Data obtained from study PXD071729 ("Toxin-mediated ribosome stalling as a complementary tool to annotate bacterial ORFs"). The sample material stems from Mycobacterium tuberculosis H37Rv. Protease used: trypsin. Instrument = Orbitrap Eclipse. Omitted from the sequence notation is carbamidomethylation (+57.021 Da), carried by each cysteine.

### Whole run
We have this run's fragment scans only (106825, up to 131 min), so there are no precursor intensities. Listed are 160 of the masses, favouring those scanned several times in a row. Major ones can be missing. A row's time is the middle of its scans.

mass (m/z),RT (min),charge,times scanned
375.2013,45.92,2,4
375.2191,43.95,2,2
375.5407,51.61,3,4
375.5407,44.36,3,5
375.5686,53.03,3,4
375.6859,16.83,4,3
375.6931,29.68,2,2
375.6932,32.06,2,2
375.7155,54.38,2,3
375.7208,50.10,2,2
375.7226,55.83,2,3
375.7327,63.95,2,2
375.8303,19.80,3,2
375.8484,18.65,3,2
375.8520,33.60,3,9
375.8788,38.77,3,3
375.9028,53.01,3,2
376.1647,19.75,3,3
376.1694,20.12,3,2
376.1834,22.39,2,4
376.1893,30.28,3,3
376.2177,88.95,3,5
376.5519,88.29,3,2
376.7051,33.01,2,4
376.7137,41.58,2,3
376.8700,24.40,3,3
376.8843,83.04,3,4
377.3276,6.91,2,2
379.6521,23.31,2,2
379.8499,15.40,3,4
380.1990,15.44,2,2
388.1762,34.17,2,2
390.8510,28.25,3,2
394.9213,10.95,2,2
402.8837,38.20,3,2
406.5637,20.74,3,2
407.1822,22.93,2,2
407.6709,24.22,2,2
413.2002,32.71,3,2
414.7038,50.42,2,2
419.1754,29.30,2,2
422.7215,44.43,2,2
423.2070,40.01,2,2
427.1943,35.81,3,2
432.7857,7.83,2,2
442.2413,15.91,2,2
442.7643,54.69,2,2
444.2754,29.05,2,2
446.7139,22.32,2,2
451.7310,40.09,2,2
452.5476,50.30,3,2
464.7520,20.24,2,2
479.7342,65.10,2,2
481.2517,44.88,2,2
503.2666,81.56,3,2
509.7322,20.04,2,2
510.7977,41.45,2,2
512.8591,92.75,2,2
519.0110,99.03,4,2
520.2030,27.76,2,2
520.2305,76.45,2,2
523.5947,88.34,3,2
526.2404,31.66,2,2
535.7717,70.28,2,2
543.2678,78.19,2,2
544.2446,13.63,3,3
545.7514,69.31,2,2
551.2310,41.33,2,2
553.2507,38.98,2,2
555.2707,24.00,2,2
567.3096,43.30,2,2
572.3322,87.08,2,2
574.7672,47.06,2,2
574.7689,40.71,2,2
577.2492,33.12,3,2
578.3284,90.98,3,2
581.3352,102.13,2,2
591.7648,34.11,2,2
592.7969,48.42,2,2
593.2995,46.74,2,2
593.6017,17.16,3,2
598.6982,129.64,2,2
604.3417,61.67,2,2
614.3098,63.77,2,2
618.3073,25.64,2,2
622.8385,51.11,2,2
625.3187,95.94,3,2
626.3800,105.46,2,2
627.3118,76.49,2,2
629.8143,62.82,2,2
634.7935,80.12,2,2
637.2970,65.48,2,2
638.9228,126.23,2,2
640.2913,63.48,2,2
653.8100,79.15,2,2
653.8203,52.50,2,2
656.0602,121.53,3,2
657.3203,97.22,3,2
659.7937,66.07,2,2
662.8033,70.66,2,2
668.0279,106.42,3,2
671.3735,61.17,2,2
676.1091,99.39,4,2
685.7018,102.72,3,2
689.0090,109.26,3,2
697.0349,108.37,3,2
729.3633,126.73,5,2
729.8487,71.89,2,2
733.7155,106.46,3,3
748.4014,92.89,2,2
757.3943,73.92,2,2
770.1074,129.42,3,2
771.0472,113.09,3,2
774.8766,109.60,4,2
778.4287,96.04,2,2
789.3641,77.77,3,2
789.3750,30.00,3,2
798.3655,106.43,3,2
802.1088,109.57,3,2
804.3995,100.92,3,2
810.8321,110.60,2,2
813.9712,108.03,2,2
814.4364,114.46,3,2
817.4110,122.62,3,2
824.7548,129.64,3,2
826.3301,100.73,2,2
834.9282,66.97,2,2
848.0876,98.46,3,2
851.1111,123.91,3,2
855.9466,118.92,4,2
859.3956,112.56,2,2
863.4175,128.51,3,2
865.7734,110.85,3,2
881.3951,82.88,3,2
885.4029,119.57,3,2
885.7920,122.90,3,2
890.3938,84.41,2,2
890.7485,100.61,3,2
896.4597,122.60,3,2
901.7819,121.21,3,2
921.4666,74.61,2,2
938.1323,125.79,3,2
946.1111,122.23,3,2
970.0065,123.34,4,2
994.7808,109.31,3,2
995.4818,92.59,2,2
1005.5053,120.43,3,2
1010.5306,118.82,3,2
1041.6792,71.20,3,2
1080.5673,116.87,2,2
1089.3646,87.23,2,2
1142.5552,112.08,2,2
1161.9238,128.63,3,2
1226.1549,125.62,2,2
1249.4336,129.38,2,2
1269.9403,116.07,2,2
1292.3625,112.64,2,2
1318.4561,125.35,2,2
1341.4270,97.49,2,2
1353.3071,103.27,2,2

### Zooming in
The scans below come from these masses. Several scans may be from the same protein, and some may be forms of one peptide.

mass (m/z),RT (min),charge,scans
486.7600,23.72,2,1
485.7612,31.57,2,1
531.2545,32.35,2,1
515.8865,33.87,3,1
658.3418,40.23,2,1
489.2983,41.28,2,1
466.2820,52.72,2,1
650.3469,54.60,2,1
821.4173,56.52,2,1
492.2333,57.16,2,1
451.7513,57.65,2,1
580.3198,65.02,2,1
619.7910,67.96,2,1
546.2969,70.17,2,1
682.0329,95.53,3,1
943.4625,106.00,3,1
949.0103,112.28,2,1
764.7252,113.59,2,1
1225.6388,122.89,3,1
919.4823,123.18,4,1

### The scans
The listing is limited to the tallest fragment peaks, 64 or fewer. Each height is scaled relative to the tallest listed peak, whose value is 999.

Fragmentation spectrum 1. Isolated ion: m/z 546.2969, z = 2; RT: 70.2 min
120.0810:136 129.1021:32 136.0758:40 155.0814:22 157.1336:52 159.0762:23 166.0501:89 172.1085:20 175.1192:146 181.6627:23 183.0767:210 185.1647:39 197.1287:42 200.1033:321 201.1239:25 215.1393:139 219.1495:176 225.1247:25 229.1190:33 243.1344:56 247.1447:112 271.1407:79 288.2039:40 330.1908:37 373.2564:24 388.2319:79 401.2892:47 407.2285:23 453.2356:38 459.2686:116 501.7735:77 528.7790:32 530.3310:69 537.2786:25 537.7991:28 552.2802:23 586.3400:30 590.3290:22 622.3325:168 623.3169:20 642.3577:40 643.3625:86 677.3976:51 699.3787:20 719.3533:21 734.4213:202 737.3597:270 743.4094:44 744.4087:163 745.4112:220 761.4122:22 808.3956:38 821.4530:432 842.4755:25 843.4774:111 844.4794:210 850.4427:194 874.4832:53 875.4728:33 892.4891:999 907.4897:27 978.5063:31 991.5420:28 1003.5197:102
Fragment assignments: y(1) +R at 175.1192, y(2) +I at 288.2039, y(3) +I at 401.2892, y(4) +E at 530.3310, y(5) +F at 677.3976, y(6) +G at 734.4213, y(7) +S at 821.4530, y(8) +A at 892.4891, b(2) +AQ at 200.1033, b(3) +A at 271.1407, y(8)-H2O at 874.4832, y(9)-NH3 at 1003.5197, y(9)-H2O++ at 501.7735, b(2)-NH3 at 183.0767, a(2) at 172.1085, internal AS at 159.0762, F immonium at 120.0810
Top candidate: AQASGFEIIR (confidence 99%)
Further peaks fit a co-eluting peptide: ELLDYAGGVR/2 at m/z 546.79, with b(2) at 243.1344, y(4) at 388.2319, y(5) at 459.2686, y(6) at 622.3325, y(7) at 737.3597, y(8) at 850.4427

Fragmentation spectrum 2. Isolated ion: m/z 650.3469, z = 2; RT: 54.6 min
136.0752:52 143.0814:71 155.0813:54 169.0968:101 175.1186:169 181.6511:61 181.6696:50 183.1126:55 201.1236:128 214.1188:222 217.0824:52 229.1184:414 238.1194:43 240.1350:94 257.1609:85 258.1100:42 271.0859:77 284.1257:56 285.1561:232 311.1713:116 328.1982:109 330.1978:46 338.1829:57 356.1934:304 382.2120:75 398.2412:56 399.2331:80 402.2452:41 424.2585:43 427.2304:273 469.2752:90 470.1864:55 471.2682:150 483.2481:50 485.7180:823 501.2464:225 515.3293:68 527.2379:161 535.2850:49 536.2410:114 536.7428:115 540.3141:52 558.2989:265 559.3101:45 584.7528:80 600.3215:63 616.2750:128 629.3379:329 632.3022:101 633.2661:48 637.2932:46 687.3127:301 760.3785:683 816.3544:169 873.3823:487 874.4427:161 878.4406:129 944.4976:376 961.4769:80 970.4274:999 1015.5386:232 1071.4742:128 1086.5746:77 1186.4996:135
Fragment assignments: y(1) +R at 175.1186, y(4) +PAQ at 471.2682, y(5) +S at 558.2989, y(6) +A at 629.3379, y(7) +M at 760.3785, y(9) +AI at 944.4976, y(10) +A at 1015.5386, y(11) +A at 1086.5746, b(2) +AA at 143.0814, b(3) +A at 214.1188, b(4) +A at 285.1561, b(5) +A at 356.1934, b(6) +A at 427.2304, b(7) +I at 540.3141, b(5)-H2O at 338.1829, a(4) at 257.1609, a(5) at 328.1982, a(6) at 399.2331
Top candidate: AAAAAAIMASPAQR (confidence 99%)
Further peaks fit a co-eluting peptide: IDTPGEADYYR/2 at m/z 650.30, with b(2) at 229.1184, y(3) at 501.2464, y(4) at 616.2750, y(5) at 687.3127, y(6) at 816.3544, y(8) at 970.4274, y(9) at 1071.4742, y(10) at 1186.4996

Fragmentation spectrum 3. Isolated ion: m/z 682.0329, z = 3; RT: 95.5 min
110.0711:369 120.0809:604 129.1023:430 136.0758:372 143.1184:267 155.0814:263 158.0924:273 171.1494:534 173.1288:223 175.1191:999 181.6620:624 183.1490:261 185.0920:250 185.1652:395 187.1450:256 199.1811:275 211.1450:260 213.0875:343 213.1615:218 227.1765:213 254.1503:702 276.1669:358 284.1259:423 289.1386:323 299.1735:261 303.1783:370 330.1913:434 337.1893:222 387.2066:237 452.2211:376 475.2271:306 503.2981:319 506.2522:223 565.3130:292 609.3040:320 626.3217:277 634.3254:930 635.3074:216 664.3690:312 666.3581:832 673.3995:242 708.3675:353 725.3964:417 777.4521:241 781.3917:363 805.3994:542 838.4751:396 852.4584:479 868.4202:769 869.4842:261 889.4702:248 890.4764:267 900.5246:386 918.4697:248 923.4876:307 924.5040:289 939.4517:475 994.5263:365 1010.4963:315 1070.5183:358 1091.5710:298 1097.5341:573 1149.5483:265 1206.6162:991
Fragment assignments: y(1) +R at 175.1191, y(3) +NY at 452.2211, y(4) +I at 565.3130, y(5) +T at 666.3581, y(7) +SV at 852.4584, y(8) +A at 923.4876, y(9) +A at 994.5263, y(11) +PD at 1206.6162, b(8) at 626.3217, b(9) +V at 725.3964, b(10) +I at 838.4751, y(1)-NH3 at 158.0924, b(8)-NH3 at 609.3040, b(9)-NH3 at 708.3675, a(2) at 143.1184, internal PDA at 284.1259, Y immonium at 136.0758
Top candidate: VAGGVAGNVIPDAASVTINYR (confidence 99%)

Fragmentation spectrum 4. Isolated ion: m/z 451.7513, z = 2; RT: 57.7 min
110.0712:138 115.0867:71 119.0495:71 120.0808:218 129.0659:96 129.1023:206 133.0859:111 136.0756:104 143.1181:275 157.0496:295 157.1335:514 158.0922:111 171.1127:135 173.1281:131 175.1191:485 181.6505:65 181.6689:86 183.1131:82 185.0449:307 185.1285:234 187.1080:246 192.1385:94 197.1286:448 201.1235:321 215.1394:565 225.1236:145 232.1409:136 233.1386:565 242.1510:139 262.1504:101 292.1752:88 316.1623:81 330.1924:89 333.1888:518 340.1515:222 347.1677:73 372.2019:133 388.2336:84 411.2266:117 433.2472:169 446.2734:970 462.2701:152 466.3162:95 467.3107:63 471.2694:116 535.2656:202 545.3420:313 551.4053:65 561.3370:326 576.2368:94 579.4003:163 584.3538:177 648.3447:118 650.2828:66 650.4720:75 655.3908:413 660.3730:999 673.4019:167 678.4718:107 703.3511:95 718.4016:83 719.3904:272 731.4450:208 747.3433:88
Fragment assignments: y(1) +R at 175.1191, y(2) +S at 262.1504, y(3) +A at 333.1888, y(4) +L at 446.2734, y(5) +V at 545.3420, y(6) +D at 660.3730, y(1)-NH3 at 158.0922, y(3)-NH3 at 316.1623, b(2)-H2O at 225.1236, b(3)-H2O at 340.1515, a(2) at 215.1394
Top candidate: EIDVLASR (confidence 99%)

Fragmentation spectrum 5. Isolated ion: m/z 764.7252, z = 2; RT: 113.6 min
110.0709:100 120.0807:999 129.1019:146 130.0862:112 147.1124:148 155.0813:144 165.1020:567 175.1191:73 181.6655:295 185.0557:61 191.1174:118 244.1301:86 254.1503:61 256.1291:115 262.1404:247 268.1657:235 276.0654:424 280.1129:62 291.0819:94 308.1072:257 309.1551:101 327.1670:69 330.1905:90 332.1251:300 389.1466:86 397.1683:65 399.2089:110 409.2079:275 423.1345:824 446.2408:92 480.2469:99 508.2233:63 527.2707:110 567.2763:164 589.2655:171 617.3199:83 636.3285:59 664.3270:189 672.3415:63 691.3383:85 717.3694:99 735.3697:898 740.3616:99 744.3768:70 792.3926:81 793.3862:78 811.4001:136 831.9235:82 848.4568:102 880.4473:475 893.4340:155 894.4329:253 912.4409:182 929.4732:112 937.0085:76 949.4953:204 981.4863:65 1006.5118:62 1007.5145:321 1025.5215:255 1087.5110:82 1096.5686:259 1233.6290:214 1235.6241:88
Fragment assignments: no assignments
Top candidate: unassigned
A peptide near this m/z would explain some peaks: FCDLPGIMQHFTIPASAFDK/3 at m/z 765.70, with y(1) at 147.1124, y(2) at 262.1404, b(2) at 308.1072, y(3) at 409.2079, b(3) at 423.1345, y(4) at 480.2469, y(5) at 567.2763, y(7) at 735.3697, y(8) at 848.4568, y(9) at 949.4953, y(10) at 1096.5686, y(11) at 1233.6290

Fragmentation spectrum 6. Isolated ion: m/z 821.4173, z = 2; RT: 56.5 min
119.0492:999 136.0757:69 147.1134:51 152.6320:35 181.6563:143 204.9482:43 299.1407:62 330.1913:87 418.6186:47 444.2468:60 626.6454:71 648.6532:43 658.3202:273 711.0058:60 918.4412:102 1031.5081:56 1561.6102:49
Fragment assignments: y(1) +K at 147.1134, y(4) +PEA at 444.2468, y(10) at 918.4412, y(11) +I at 1031.5081
Top candidate: TGITTHIGSAGMAPEAK (confidence 90%)

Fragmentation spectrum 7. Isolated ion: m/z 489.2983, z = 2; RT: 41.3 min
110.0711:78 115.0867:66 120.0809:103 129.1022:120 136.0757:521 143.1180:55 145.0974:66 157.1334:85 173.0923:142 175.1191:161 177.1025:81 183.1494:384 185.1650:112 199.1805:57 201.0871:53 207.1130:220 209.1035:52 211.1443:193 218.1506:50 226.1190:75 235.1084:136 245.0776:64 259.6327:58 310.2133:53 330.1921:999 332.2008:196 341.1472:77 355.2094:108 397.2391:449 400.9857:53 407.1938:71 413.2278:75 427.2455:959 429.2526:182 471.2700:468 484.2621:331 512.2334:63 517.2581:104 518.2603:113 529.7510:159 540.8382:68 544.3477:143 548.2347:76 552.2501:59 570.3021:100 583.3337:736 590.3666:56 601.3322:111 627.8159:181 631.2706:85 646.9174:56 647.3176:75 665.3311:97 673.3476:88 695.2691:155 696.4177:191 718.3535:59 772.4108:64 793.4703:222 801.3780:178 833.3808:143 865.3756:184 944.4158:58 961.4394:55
Fragment assignments: y(1) +R at 175.1191, y(3) +TH at 413.2278, y(4) +A at 484.2621, y(5) +V at 583.3337, y(6) +I at 696.4177, y(7) +P at 793.4703, y(7)++ at 397.2391, a(2) at 157.1334, internal PIV at 310.2133, H immonium at 110.0711
Top candidate: LAPIVATHR (confidence 99%)
Further peaks fit a co-eluting peptide: YAATPQDAYEHAK/3 at m/z 488.90, with y(2) at 218.1506, b(2) at 235.1084, y(3) at 355.2094, b(4) at 407.1938, y(5) at 647.3176, y(6) at 718.3535, y(7) at 833.3808, y(8) at 961.4394

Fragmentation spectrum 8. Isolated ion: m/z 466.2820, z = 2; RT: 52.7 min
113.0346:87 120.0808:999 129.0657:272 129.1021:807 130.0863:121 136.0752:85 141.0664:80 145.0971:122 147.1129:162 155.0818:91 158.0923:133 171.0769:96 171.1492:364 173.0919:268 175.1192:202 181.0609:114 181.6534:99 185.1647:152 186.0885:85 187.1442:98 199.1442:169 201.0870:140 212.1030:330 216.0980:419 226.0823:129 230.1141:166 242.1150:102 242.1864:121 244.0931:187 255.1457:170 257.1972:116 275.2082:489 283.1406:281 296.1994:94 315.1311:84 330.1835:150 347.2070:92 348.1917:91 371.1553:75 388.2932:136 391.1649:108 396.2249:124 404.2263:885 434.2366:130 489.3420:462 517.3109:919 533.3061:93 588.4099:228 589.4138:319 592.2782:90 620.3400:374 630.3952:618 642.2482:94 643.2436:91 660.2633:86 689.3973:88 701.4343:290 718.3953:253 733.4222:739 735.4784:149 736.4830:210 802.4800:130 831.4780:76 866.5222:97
Fragment assignments: y(1) +R at 175.1192, y(4) +TGT at 434.2366, y(5) +V at 533.3061, y(6) +S at 620.3400, y(7) +L at 733.4222, b(2) +VV at 199.1442, y(1)-NH3 at 158.0923, a(2) at 171.1492
Top candidate: VVLSVTGTR (confidence 99%)
Further peaks fit a co-eluting peptide: TNAENEFVTIKK/3 at m/z 465.25, with y(1) at 147.1129, b(2) at 216.0980, y(2) at 275.2082, y(3) at 388.2932, y(4) at 489.3420, y(5) at 588.4099, y(6) at 735.4784

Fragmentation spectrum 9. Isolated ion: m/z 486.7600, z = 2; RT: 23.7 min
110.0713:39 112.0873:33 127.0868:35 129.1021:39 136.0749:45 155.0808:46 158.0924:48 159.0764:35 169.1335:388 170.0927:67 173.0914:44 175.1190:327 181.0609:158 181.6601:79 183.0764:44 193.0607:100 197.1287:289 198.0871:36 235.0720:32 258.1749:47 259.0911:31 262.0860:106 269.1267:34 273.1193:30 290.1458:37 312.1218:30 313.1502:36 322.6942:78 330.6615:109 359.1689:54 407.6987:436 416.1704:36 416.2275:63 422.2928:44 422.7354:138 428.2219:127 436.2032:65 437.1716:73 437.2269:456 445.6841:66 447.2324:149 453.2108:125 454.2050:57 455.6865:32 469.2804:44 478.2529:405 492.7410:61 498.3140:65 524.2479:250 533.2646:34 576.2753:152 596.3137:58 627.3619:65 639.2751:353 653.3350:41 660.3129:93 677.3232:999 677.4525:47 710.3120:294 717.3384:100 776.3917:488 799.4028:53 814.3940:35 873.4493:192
Fragment assignments: y(1) +R at 175.1190, y(4) +SQG at 447.2324, y(5) +E at 576.2753, y(6) +T at 677.3232, y(7) +V at 776.3917, y(8) +P at 873.4493, y(8)++ at 437.2269, b(2) +VP at 197.1287, y(1)-NH3 at 158.0924, y(8)-H2O++ at 428.2219, a(2) at 169.1335, internal SQG at 273.1193, R-NH3 immonium at 112.0873
Top candidate: VPVTESQGR (confidence 99%)
Further peaks fit a co-eluting peptide: NM(ox)ADAYDR/2 at m/z 486.20, with b(2) at 262.0860, y(2) at 290.1458, y(3) at 453.2108, y(4) at 524.2479, y(5) at 639.2751, y(6) at 710.3120

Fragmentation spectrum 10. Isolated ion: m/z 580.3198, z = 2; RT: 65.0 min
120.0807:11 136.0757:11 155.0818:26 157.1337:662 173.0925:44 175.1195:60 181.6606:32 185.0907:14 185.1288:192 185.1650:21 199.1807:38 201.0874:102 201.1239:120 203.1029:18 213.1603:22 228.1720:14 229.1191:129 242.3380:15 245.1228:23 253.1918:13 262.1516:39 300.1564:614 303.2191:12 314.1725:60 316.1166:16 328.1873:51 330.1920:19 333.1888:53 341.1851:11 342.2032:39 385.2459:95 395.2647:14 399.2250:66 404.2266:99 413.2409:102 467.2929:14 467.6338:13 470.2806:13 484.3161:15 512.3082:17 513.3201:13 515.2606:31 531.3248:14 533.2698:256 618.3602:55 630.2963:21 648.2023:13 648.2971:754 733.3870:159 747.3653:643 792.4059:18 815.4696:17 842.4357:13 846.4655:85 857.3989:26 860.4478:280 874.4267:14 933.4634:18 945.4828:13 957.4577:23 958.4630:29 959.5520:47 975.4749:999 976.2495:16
Fragment assignments: y(1) +R at 175.1195, y(5) at 531.3248, y(6) +S at 618.3602, y(7) +D at 733.3870, y(8) +I at 846.4655, y(9) +L at 959.5520, b(2) +AE at 201.0874, b(3) +L at 314.1725, y(5)-H2O at 513.3201, a(2) at 173.0925
Top candidate: AELIDSTVVGR (confidence 90%)
Further peaks fit a co-eluting peptide: AIDLVDEAASR/2 at m/z 580.30, with b(2) at 185.1288, y(2) at 262.1516, b(3) at 300.1564, y(3) at 333.1888, y(4) at 404.2266, b(4) at 413.2409, b(5) at 512.3082, y(5) at 533.2698, y(6) at 648.2971, y(7) at 747.3653, y(8) at 860.4478, y(9) at 975.4749

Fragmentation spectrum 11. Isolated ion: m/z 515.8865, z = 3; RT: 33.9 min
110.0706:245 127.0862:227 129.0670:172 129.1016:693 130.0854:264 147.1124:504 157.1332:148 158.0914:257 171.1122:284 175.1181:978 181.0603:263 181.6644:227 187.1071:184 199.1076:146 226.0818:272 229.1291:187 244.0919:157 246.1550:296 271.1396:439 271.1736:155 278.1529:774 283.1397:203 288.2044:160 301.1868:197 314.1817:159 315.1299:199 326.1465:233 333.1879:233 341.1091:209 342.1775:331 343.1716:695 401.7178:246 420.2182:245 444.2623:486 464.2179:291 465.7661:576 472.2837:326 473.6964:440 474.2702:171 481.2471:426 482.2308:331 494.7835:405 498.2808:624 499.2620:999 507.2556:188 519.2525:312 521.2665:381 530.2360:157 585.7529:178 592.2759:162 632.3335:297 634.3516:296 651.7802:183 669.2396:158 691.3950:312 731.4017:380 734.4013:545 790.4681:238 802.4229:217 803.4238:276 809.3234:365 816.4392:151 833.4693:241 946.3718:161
Fragment assignments: y(1) +K at 147.1124, y(2) +M at 278.1529, y(4) +AD at 464.2179, y(6) +GA at 592.2759, y(8) +GC at 809.3234, y(9)++ +H at 473.6964, y(10)++ +L at 530.2360, y(12)++ +DQ at 651.7802, b(2) +EN at 244.0919, y(1)-H2O at 129.1016, y(1)-NH3 at 130.0854, y(11)-NH3++ at 585.7529, b(2)-H2O at 226.0818, b(3)-H2O at 341.1091, internal GAAD at 315.1299, H immonium at 110.0706
Top candidate: ENDQLHGCGAADMK (confidence 99%)

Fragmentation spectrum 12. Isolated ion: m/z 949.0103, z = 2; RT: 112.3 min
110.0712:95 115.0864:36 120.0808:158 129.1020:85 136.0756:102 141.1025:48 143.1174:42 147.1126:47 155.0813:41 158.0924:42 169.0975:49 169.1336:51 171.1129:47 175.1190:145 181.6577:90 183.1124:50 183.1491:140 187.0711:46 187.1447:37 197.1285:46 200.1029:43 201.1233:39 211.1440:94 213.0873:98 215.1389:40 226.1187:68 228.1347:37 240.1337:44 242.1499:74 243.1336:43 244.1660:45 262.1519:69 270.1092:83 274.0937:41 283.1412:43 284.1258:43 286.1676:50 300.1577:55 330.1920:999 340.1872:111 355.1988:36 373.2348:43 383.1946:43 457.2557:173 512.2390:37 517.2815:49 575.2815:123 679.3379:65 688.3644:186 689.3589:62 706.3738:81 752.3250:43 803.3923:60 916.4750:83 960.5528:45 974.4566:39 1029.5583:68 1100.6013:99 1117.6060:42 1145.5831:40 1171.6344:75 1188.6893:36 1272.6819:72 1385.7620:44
Fragment assignments: y(1) +R at 175.1190, y(2) +S at 262.1519, y(5) +PSE at 575.2815, y(6) +I at 688.3644, y(7) +D at 803.3923, y(8) +I at 916.4750, y(9) +L at 1029.5583, y(10) +A at 1100.6013, y(11) +A at 1171.6344, y(12) +T at 1272.6819, y(13) +L at 1385.7620, b(3) +GDP at 270.1092, b(4) +I at 383.1946, b(5) +E at 512.2390, y(1)-NH3 at 158.0924, a(4) at 355.1988, internal PIE at 340.1872
Top candidate: GDPIELTAALIDIPSESR (confidence 90%)

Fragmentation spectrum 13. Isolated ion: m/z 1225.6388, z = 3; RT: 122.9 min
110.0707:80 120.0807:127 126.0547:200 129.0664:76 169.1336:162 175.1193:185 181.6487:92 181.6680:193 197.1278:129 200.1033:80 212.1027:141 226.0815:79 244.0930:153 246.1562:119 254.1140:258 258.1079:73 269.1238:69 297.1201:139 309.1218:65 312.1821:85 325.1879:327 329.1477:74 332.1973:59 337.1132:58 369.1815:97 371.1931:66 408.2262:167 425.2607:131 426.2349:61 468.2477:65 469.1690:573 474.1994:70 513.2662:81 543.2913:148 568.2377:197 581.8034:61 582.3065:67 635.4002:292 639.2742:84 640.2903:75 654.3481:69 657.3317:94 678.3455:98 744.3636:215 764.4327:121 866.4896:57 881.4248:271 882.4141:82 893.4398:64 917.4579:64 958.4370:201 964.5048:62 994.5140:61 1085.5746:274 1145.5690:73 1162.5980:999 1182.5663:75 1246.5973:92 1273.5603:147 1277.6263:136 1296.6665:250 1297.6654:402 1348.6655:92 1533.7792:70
Fragment assignments: y(1) +R at 175.1193, y(2) +A at 246.1562, y(5) +PAE at 543.2913, y(6) +N at 657.3317, y(7) +S at 744.3636, y(8) +H at 881.4248, y(9) +L at 994.5140, y(11) +PA at 1162.5980, y(11)++ at 581.8034, y(12) +D at 1277.6263, y(13) +A at 1348.6655, b(3) +(ac)-TQP at 369.1815, b(4) +V at 468.2477, y(11)-NH3 at 1145.5690, b(2)-H2O at 254.1140, b(24)-H2O++ at 1296.6665, internal QPV at 325.1879, internal ALAD at 371.1931, internal PVQT at 426.2349, internal PVQTID at 654.3481, H immonium at 110.0707, y(11)++ M+1 at 582.3065
Top candidate: (ac)-TQPVQTIDVLLAEHAELELALADPALHSNPAEAR (confidence 90%)

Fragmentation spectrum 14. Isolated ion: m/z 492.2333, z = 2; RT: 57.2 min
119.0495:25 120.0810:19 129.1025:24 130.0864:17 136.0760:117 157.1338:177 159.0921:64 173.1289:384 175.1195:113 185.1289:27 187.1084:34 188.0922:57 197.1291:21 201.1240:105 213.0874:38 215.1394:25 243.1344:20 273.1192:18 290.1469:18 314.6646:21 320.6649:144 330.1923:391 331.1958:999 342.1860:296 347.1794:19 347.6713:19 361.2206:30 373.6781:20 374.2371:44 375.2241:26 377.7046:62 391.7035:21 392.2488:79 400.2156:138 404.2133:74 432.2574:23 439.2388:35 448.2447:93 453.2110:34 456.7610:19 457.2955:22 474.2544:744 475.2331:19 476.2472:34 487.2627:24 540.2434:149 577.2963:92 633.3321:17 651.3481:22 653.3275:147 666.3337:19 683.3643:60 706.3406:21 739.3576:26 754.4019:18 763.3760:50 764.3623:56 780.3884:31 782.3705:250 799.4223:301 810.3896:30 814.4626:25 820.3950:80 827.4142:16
Fragment assignments: y(1) +R at 175.1195, y(3) +VS at 361.2206, y(4) +D at 476.2472, y(5) +T at 577.2963, y(6) +W at 763.3760, y(7) +G at 820.3950, y(6)-NH3++ at 373.6781, Y immonium at 136.0760, W immonium at 159.0921
Top candidate: YGWTDVSR (confidence 90%)
Further peaks fit a co-eluting peptide: SLELSYDR/2 at m/z 491.75, with b(2) at 201.1240, y(2) at 290.1469, y(3) at 453.2110, y(4) at 540.2434, y(5) at 653.3275, y(6) at 782.3705

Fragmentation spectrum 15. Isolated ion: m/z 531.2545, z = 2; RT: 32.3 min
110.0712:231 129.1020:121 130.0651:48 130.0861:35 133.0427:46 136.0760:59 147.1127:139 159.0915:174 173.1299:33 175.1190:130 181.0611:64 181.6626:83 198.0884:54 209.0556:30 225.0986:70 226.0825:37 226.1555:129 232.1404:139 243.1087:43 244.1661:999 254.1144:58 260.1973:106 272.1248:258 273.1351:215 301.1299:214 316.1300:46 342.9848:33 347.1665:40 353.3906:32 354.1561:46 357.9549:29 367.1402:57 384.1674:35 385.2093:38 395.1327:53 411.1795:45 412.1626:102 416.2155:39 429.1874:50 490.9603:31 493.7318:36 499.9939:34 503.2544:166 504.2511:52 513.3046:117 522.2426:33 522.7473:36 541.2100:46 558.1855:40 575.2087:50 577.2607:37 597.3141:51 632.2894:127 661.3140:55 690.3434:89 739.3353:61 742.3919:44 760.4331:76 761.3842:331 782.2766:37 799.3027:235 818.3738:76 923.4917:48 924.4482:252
Fragment assignments: y(1) +R at 175.1190, y(2) +G at 232.1404, y(3) +D at 347.1665, y(5) +TE at 577.2607, y(6) +L at 690.3434, y(7) +A at 761.3842, y(8) +Y at 924.4482, b(2) +HY at 301.1299, b(3)-H2O at 354.1561, a(2) at 273.1351, parent-H2O++ at 522.2426, parent-NH3++ at 522.7473, H immonium at 110.0712, Y immonium at 136.0760
Top candidate: HYALTEDGR (confidence 99%)
Further peaks fit a co-eluting peptide: QNWESGDPK/2 at m/z 530.74, with y(1) at 147.1127, b(2) at 243.1087, y(2) at 244.1661, y(4) at 416.2155, b(3) at 429.1874, y(6) at 632.2894, y(7) at 818.3738

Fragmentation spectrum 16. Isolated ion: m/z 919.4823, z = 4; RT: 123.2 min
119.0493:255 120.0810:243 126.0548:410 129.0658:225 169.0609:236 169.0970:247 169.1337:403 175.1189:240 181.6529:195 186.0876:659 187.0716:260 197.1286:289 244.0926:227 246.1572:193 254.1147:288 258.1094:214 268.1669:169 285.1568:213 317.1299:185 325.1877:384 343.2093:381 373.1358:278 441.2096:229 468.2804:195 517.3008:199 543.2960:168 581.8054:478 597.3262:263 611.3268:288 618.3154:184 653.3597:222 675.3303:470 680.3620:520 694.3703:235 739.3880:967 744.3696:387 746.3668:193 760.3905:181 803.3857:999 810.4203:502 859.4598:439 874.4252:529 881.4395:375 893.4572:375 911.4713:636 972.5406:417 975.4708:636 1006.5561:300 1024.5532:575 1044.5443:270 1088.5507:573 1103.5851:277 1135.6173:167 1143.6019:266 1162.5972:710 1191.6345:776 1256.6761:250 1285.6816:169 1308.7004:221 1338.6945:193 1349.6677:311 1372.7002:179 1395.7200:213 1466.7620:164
The same neutral mass as scan 13, at another charge and at about the same time. The peaks in common include scan 13's y(1), y(2), y(5), y(7), y(8), y(11) and y(11)++.
Fragment assignments: y(1) +R at 175.1189, y(2) +A at 246.1572, y(5) +PAE at 543.2960, y(7) +SN at 744.3696, y(8) +H at 881.4395, y(8)++ at 441.2096, y(11) +PAL at 1162.5972, y(11)++ at 581.8054, y(20)++ at 1044.5443, b(7) at 810.4203, b(2)-H2O at 254.1147
Top candidate: (ac)-TQPVQTIDVLLAEHAELELALADPALHSNPAEAR (confidence 60%); else something unlisted (confidence 40%)
Further peaks fit a co-eluting peptide: ANVPASLVEYVIMGQVLTAGAGQM(ox)PAR/3 at m/z 920.48, with b(2) at 186.0876, b(3) at 285.1568, y(3) at 343.2093, b(7) at 653.3597, y(6) at 675.3303, y(7) at 746.3668, y(8) at 803.3857, y(9) at 874.4252, y(10) at 975.4708, y(11) at 1088.5507, b(11) at 1143.6019, y(14) at 1372.7002

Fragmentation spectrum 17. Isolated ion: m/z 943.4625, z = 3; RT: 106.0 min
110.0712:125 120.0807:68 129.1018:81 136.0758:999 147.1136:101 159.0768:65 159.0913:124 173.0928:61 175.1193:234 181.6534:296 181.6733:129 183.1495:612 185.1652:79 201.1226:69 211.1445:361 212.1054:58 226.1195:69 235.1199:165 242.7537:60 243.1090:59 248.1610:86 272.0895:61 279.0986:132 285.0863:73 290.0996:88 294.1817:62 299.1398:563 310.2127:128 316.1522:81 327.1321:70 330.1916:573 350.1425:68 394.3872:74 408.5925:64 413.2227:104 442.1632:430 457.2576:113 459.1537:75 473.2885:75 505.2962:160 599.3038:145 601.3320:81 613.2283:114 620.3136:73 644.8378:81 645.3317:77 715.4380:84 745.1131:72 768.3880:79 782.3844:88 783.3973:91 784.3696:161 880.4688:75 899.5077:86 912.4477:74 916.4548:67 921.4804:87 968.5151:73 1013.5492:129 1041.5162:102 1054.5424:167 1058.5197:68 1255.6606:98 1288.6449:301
Fragment assignments: no assignments
Top candidate: no peptide assigned

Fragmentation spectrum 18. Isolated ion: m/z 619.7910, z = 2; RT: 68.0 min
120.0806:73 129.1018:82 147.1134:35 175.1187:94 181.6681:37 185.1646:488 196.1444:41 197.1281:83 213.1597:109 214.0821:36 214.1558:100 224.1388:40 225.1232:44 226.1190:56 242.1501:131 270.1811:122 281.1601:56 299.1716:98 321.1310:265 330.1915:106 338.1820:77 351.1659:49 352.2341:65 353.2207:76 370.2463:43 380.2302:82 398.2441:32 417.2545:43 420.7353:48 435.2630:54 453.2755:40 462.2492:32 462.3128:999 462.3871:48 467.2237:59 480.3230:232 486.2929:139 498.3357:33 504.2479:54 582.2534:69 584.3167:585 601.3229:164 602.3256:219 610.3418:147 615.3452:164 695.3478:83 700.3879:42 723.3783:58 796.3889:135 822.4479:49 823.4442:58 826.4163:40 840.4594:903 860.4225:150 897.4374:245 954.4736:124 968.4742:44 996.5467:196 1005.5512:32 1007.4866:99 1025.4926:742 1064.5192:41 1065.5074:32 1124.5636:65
Fragment assignments: y(1) +K at 147.1134, y(4) +PIE at 486.2929, y(5) +D at 601.3229, y(6) +V at 700.3879, y(7) +C at 860.4225, y(8) +F at 1007.4866, y(8)++ at 504.2479, y(9) +G at 1064.5192, y(1)-H2O at 129.1018, b(3)-H2O at 214.0821, F immonium at 120.0806
Top candidate: SSGFCVDPIEK (confidence 90%)
Further peaks fit a co-eluting peptide: LVGATTLDEYR/2 at m/z 619.33, with y(1) at 175.1187, b(2) at 213.1597, b(3) at 270.1811, y(2) at 338.1820, y(3) at 467.2237, y(4) at 582.2534, y(6) at 796.3889, y(7) at 897.4374, y(8) at 968.4742, y(9) at 1025.4926, y(10) at 1124.5636

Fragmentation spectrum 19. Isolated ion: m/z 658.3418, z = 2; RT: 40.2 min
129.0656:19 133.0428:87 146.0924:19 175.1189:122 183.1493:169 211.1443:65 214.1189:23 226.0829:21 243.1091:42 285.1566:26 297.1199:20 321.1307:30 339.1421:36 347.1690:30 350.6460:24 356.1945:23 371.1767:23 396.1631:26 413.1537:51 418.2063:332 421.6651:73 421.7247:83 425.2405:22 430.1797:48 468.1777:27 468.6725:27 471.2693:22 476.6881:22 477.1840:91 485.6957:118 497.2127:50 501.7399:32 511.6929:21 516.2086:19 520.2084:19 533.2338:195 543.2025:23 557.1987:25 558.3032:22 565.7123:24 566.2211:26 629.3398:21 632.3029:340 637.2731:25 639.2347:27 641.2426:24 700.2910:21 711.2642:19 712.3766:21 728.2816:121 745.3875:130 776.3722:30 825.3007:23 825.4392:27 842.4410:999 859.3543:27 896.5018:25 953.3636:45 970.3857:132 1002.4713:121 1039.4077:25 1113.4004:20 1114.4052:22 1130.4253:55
Against scan 2, the neutral mass is about 15.99 Da heavier. Shared peaks include scan 2's b(3), b(4), b(5), y(1), y(4), y(5) and y(6). Shifted by that mass: scan 2's y(7) to 776.3722.
Fragment assignments: y(1) +R at 175.1189, y(4) +PAQ at 471.2693, y(5) +S at 558.3032, y(6) +A at 629.3398, y(7) +M(ox) at 776.3722, b(3) +AAA at 214.1189, b(4) +A at 285.1566, b(5) +A at 356.1945, y(7)-CH4SO at 712.3766, y(9)-CH4SO at 896.5018
Top candidate: AAAAAAIM(ox)ASPAQR (confidence 90%)
Further peaks fit a co-eluting peptide: SNHGTCANQCPIVDAGDR/3 at m/z 657.95, with b(3) at 339.1421, y(3) at 347.1690, b(4) at 396.1631, y(4) at 418.2063, b(5) at 497.2127, y(5) at 533.2338, y(6) at 632.3029, b(7) at 728.2816, y(7) at 745.3875, y(8) at 842.4410, b(9) at 970.3857, y(9) at 1002.4713

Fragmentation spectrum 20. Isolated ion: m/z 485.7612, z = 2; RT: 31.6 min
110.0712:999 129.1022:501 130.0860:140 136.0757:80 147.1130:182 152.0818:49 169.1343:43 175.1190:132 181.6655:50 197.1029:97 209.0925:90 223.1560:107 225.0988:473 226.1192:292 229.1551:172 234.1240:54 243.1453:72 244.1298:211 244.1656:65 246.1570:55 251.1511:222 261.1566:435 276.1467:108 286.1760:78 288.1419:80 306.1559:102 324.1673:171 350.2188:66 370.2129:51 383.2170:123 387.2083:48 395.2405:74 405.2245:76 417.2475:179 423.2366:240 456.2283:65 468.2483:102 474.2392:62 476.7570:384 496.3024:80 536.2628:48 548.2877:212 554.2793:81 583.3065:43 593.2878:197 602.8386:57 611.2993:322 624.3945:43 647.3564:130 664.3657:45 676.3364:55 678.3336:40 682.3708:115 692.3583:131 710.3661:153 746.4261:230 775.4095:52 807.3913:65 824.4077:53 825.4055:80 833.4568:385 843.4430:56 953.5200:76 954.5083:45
Fragment assignments: y(1) +K at 147.1130, y(2) +N at 261.1566, y(4) +GV at 417.2475, y(5) +M at 548.2877, y(6) +V at 647.3564, y(7) +V at 746.4261, y(8) +S at 833.4568, b(2) +HS at 225.0988, b(3) +V at 324.1673, b(4) +V at 423.2366, b(5) +M at 554.2793, b(6) +G at 611.2993, b(6)++ at 306.1559, b(7) +V at 710.3661, b(8) +N at 824.4077, y(1)-H2O at 129.1022, y(1)-NH3 at 130.0860, y(2)-H2O at 243.1453, y(2)-NH3 at 244.1298, b(4)-H2O at 405.2245, b(5)-H2O at 536.2628, b(6)-H2O at 593.2878, b(7)-H2O at 692.3583, b(8)-NH3 at 807.3913, a(2) at 197.1029, a(4) at 395.2405, a(6) at 583.3065, a(7) at 682.3708, parent-H2O++ at 476.7570, internal SVV at 286.1760, internal VVMG at 387.2083, H immonium at 110.0712
Top candidate: HSVVMGVNK (confidence 99%)
Further peaks fit a co-eluting peptide: LHHLVDDKIHAR/3 at m/z 485.27, with y(1) at 175.1190, y(2) at 246.1570, b(2) at 251.1511, y(3) at 383.2170, y(4) at 496.3024, y(5) at 624.3945, y(8) at 953.5200

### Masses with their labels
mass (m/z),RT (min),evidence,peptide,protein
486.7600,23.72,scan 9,VPVTESQGR,prfA
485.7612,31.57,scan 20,HSVVMGVNK,Possible conserved exported protein (O07236)
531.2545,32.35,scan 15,HYALTEDGR,pflA
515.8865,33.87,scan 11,ENDQLHGCGAADMK,dapE
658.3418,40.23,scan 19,AAAAAAIM(ox)ASPAQR,Rv1217c
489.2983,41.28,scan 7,LAPIVATHR,prfA
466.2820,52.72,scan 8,VVLSVTGTR,dapE
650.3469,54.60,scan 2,AAAAAAIMASPAQR,Rv1217c
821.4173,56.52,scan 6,TGITTHIGSAGMAPEAK,Possible conserved exported protein (O07236)
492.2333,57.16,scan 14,YGWTDVSR,dapE
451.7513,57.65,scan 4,EIDVLASR,pflA
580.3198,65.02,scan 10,AELIDSTVVGR,Rv1217c
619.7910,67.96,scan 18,SSGFCVDPIEK,pflA
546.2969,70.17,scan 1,AQASGFEIIR,dapE
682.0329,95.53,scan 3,VAGGVAGNVIPDAASVTINYR,dapE
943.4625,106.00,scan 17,unlabelled,-
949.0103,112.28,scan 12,GDPIELTAALIDIPSESR,dapE
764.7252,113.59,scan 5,unlabelled,-
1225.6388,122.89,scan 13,(ac)-TQPVQTIDVLLAEHAELELALADPALHSNPAEAR,prfA
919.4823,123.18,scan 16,(ac)-TQPVQTIDVLLAEHAELELALADPALHSNPAEAR (uncertain),"prfA, if the peptide is right"

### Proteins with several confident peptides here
- Scans 1, 3, 8, 11, 12 and 14: 6 peptides of Putative succinyl-diaminopimelate desuccinylase DapE (dapE, P9WHS9). These scans cover residues 6-23, 38-47, 84-97, 170-178, 225-245 and 303-310 of its 354 residues.
- Scans 2, 10 and 19: 2 peptides of Multidrug efflux system permease protein Rv1217c (Rv1217c, O05318). These scans cover residues 71-84 and 131-141 of its 548 residues.
- Scans 4, 15 and 18: 3 peptides of Probable pyruvate formate lyase activating protein PflA (Formate acetyltransferase activating enzyme) ([pyruvate formate-lyase] activating enzyme) (pflA, P95188). These scans cover residues 57-67, 104-111 and 321-329 of its 362 residues.
- Scans 6 and 20: 2 peptides of Possible conserved exported protein (Rv0309, O07236). These scans cover residues 71-87 and 162-170 of its 218 residues.
- Scans 7, 9 and 13: 3 peptides of Peptide chain release factor 1 (prfA, P9WHG3). These scans cover residues 2-35, 44-52 and 188-196 of its 357 residues. Scan 16 may belong here too.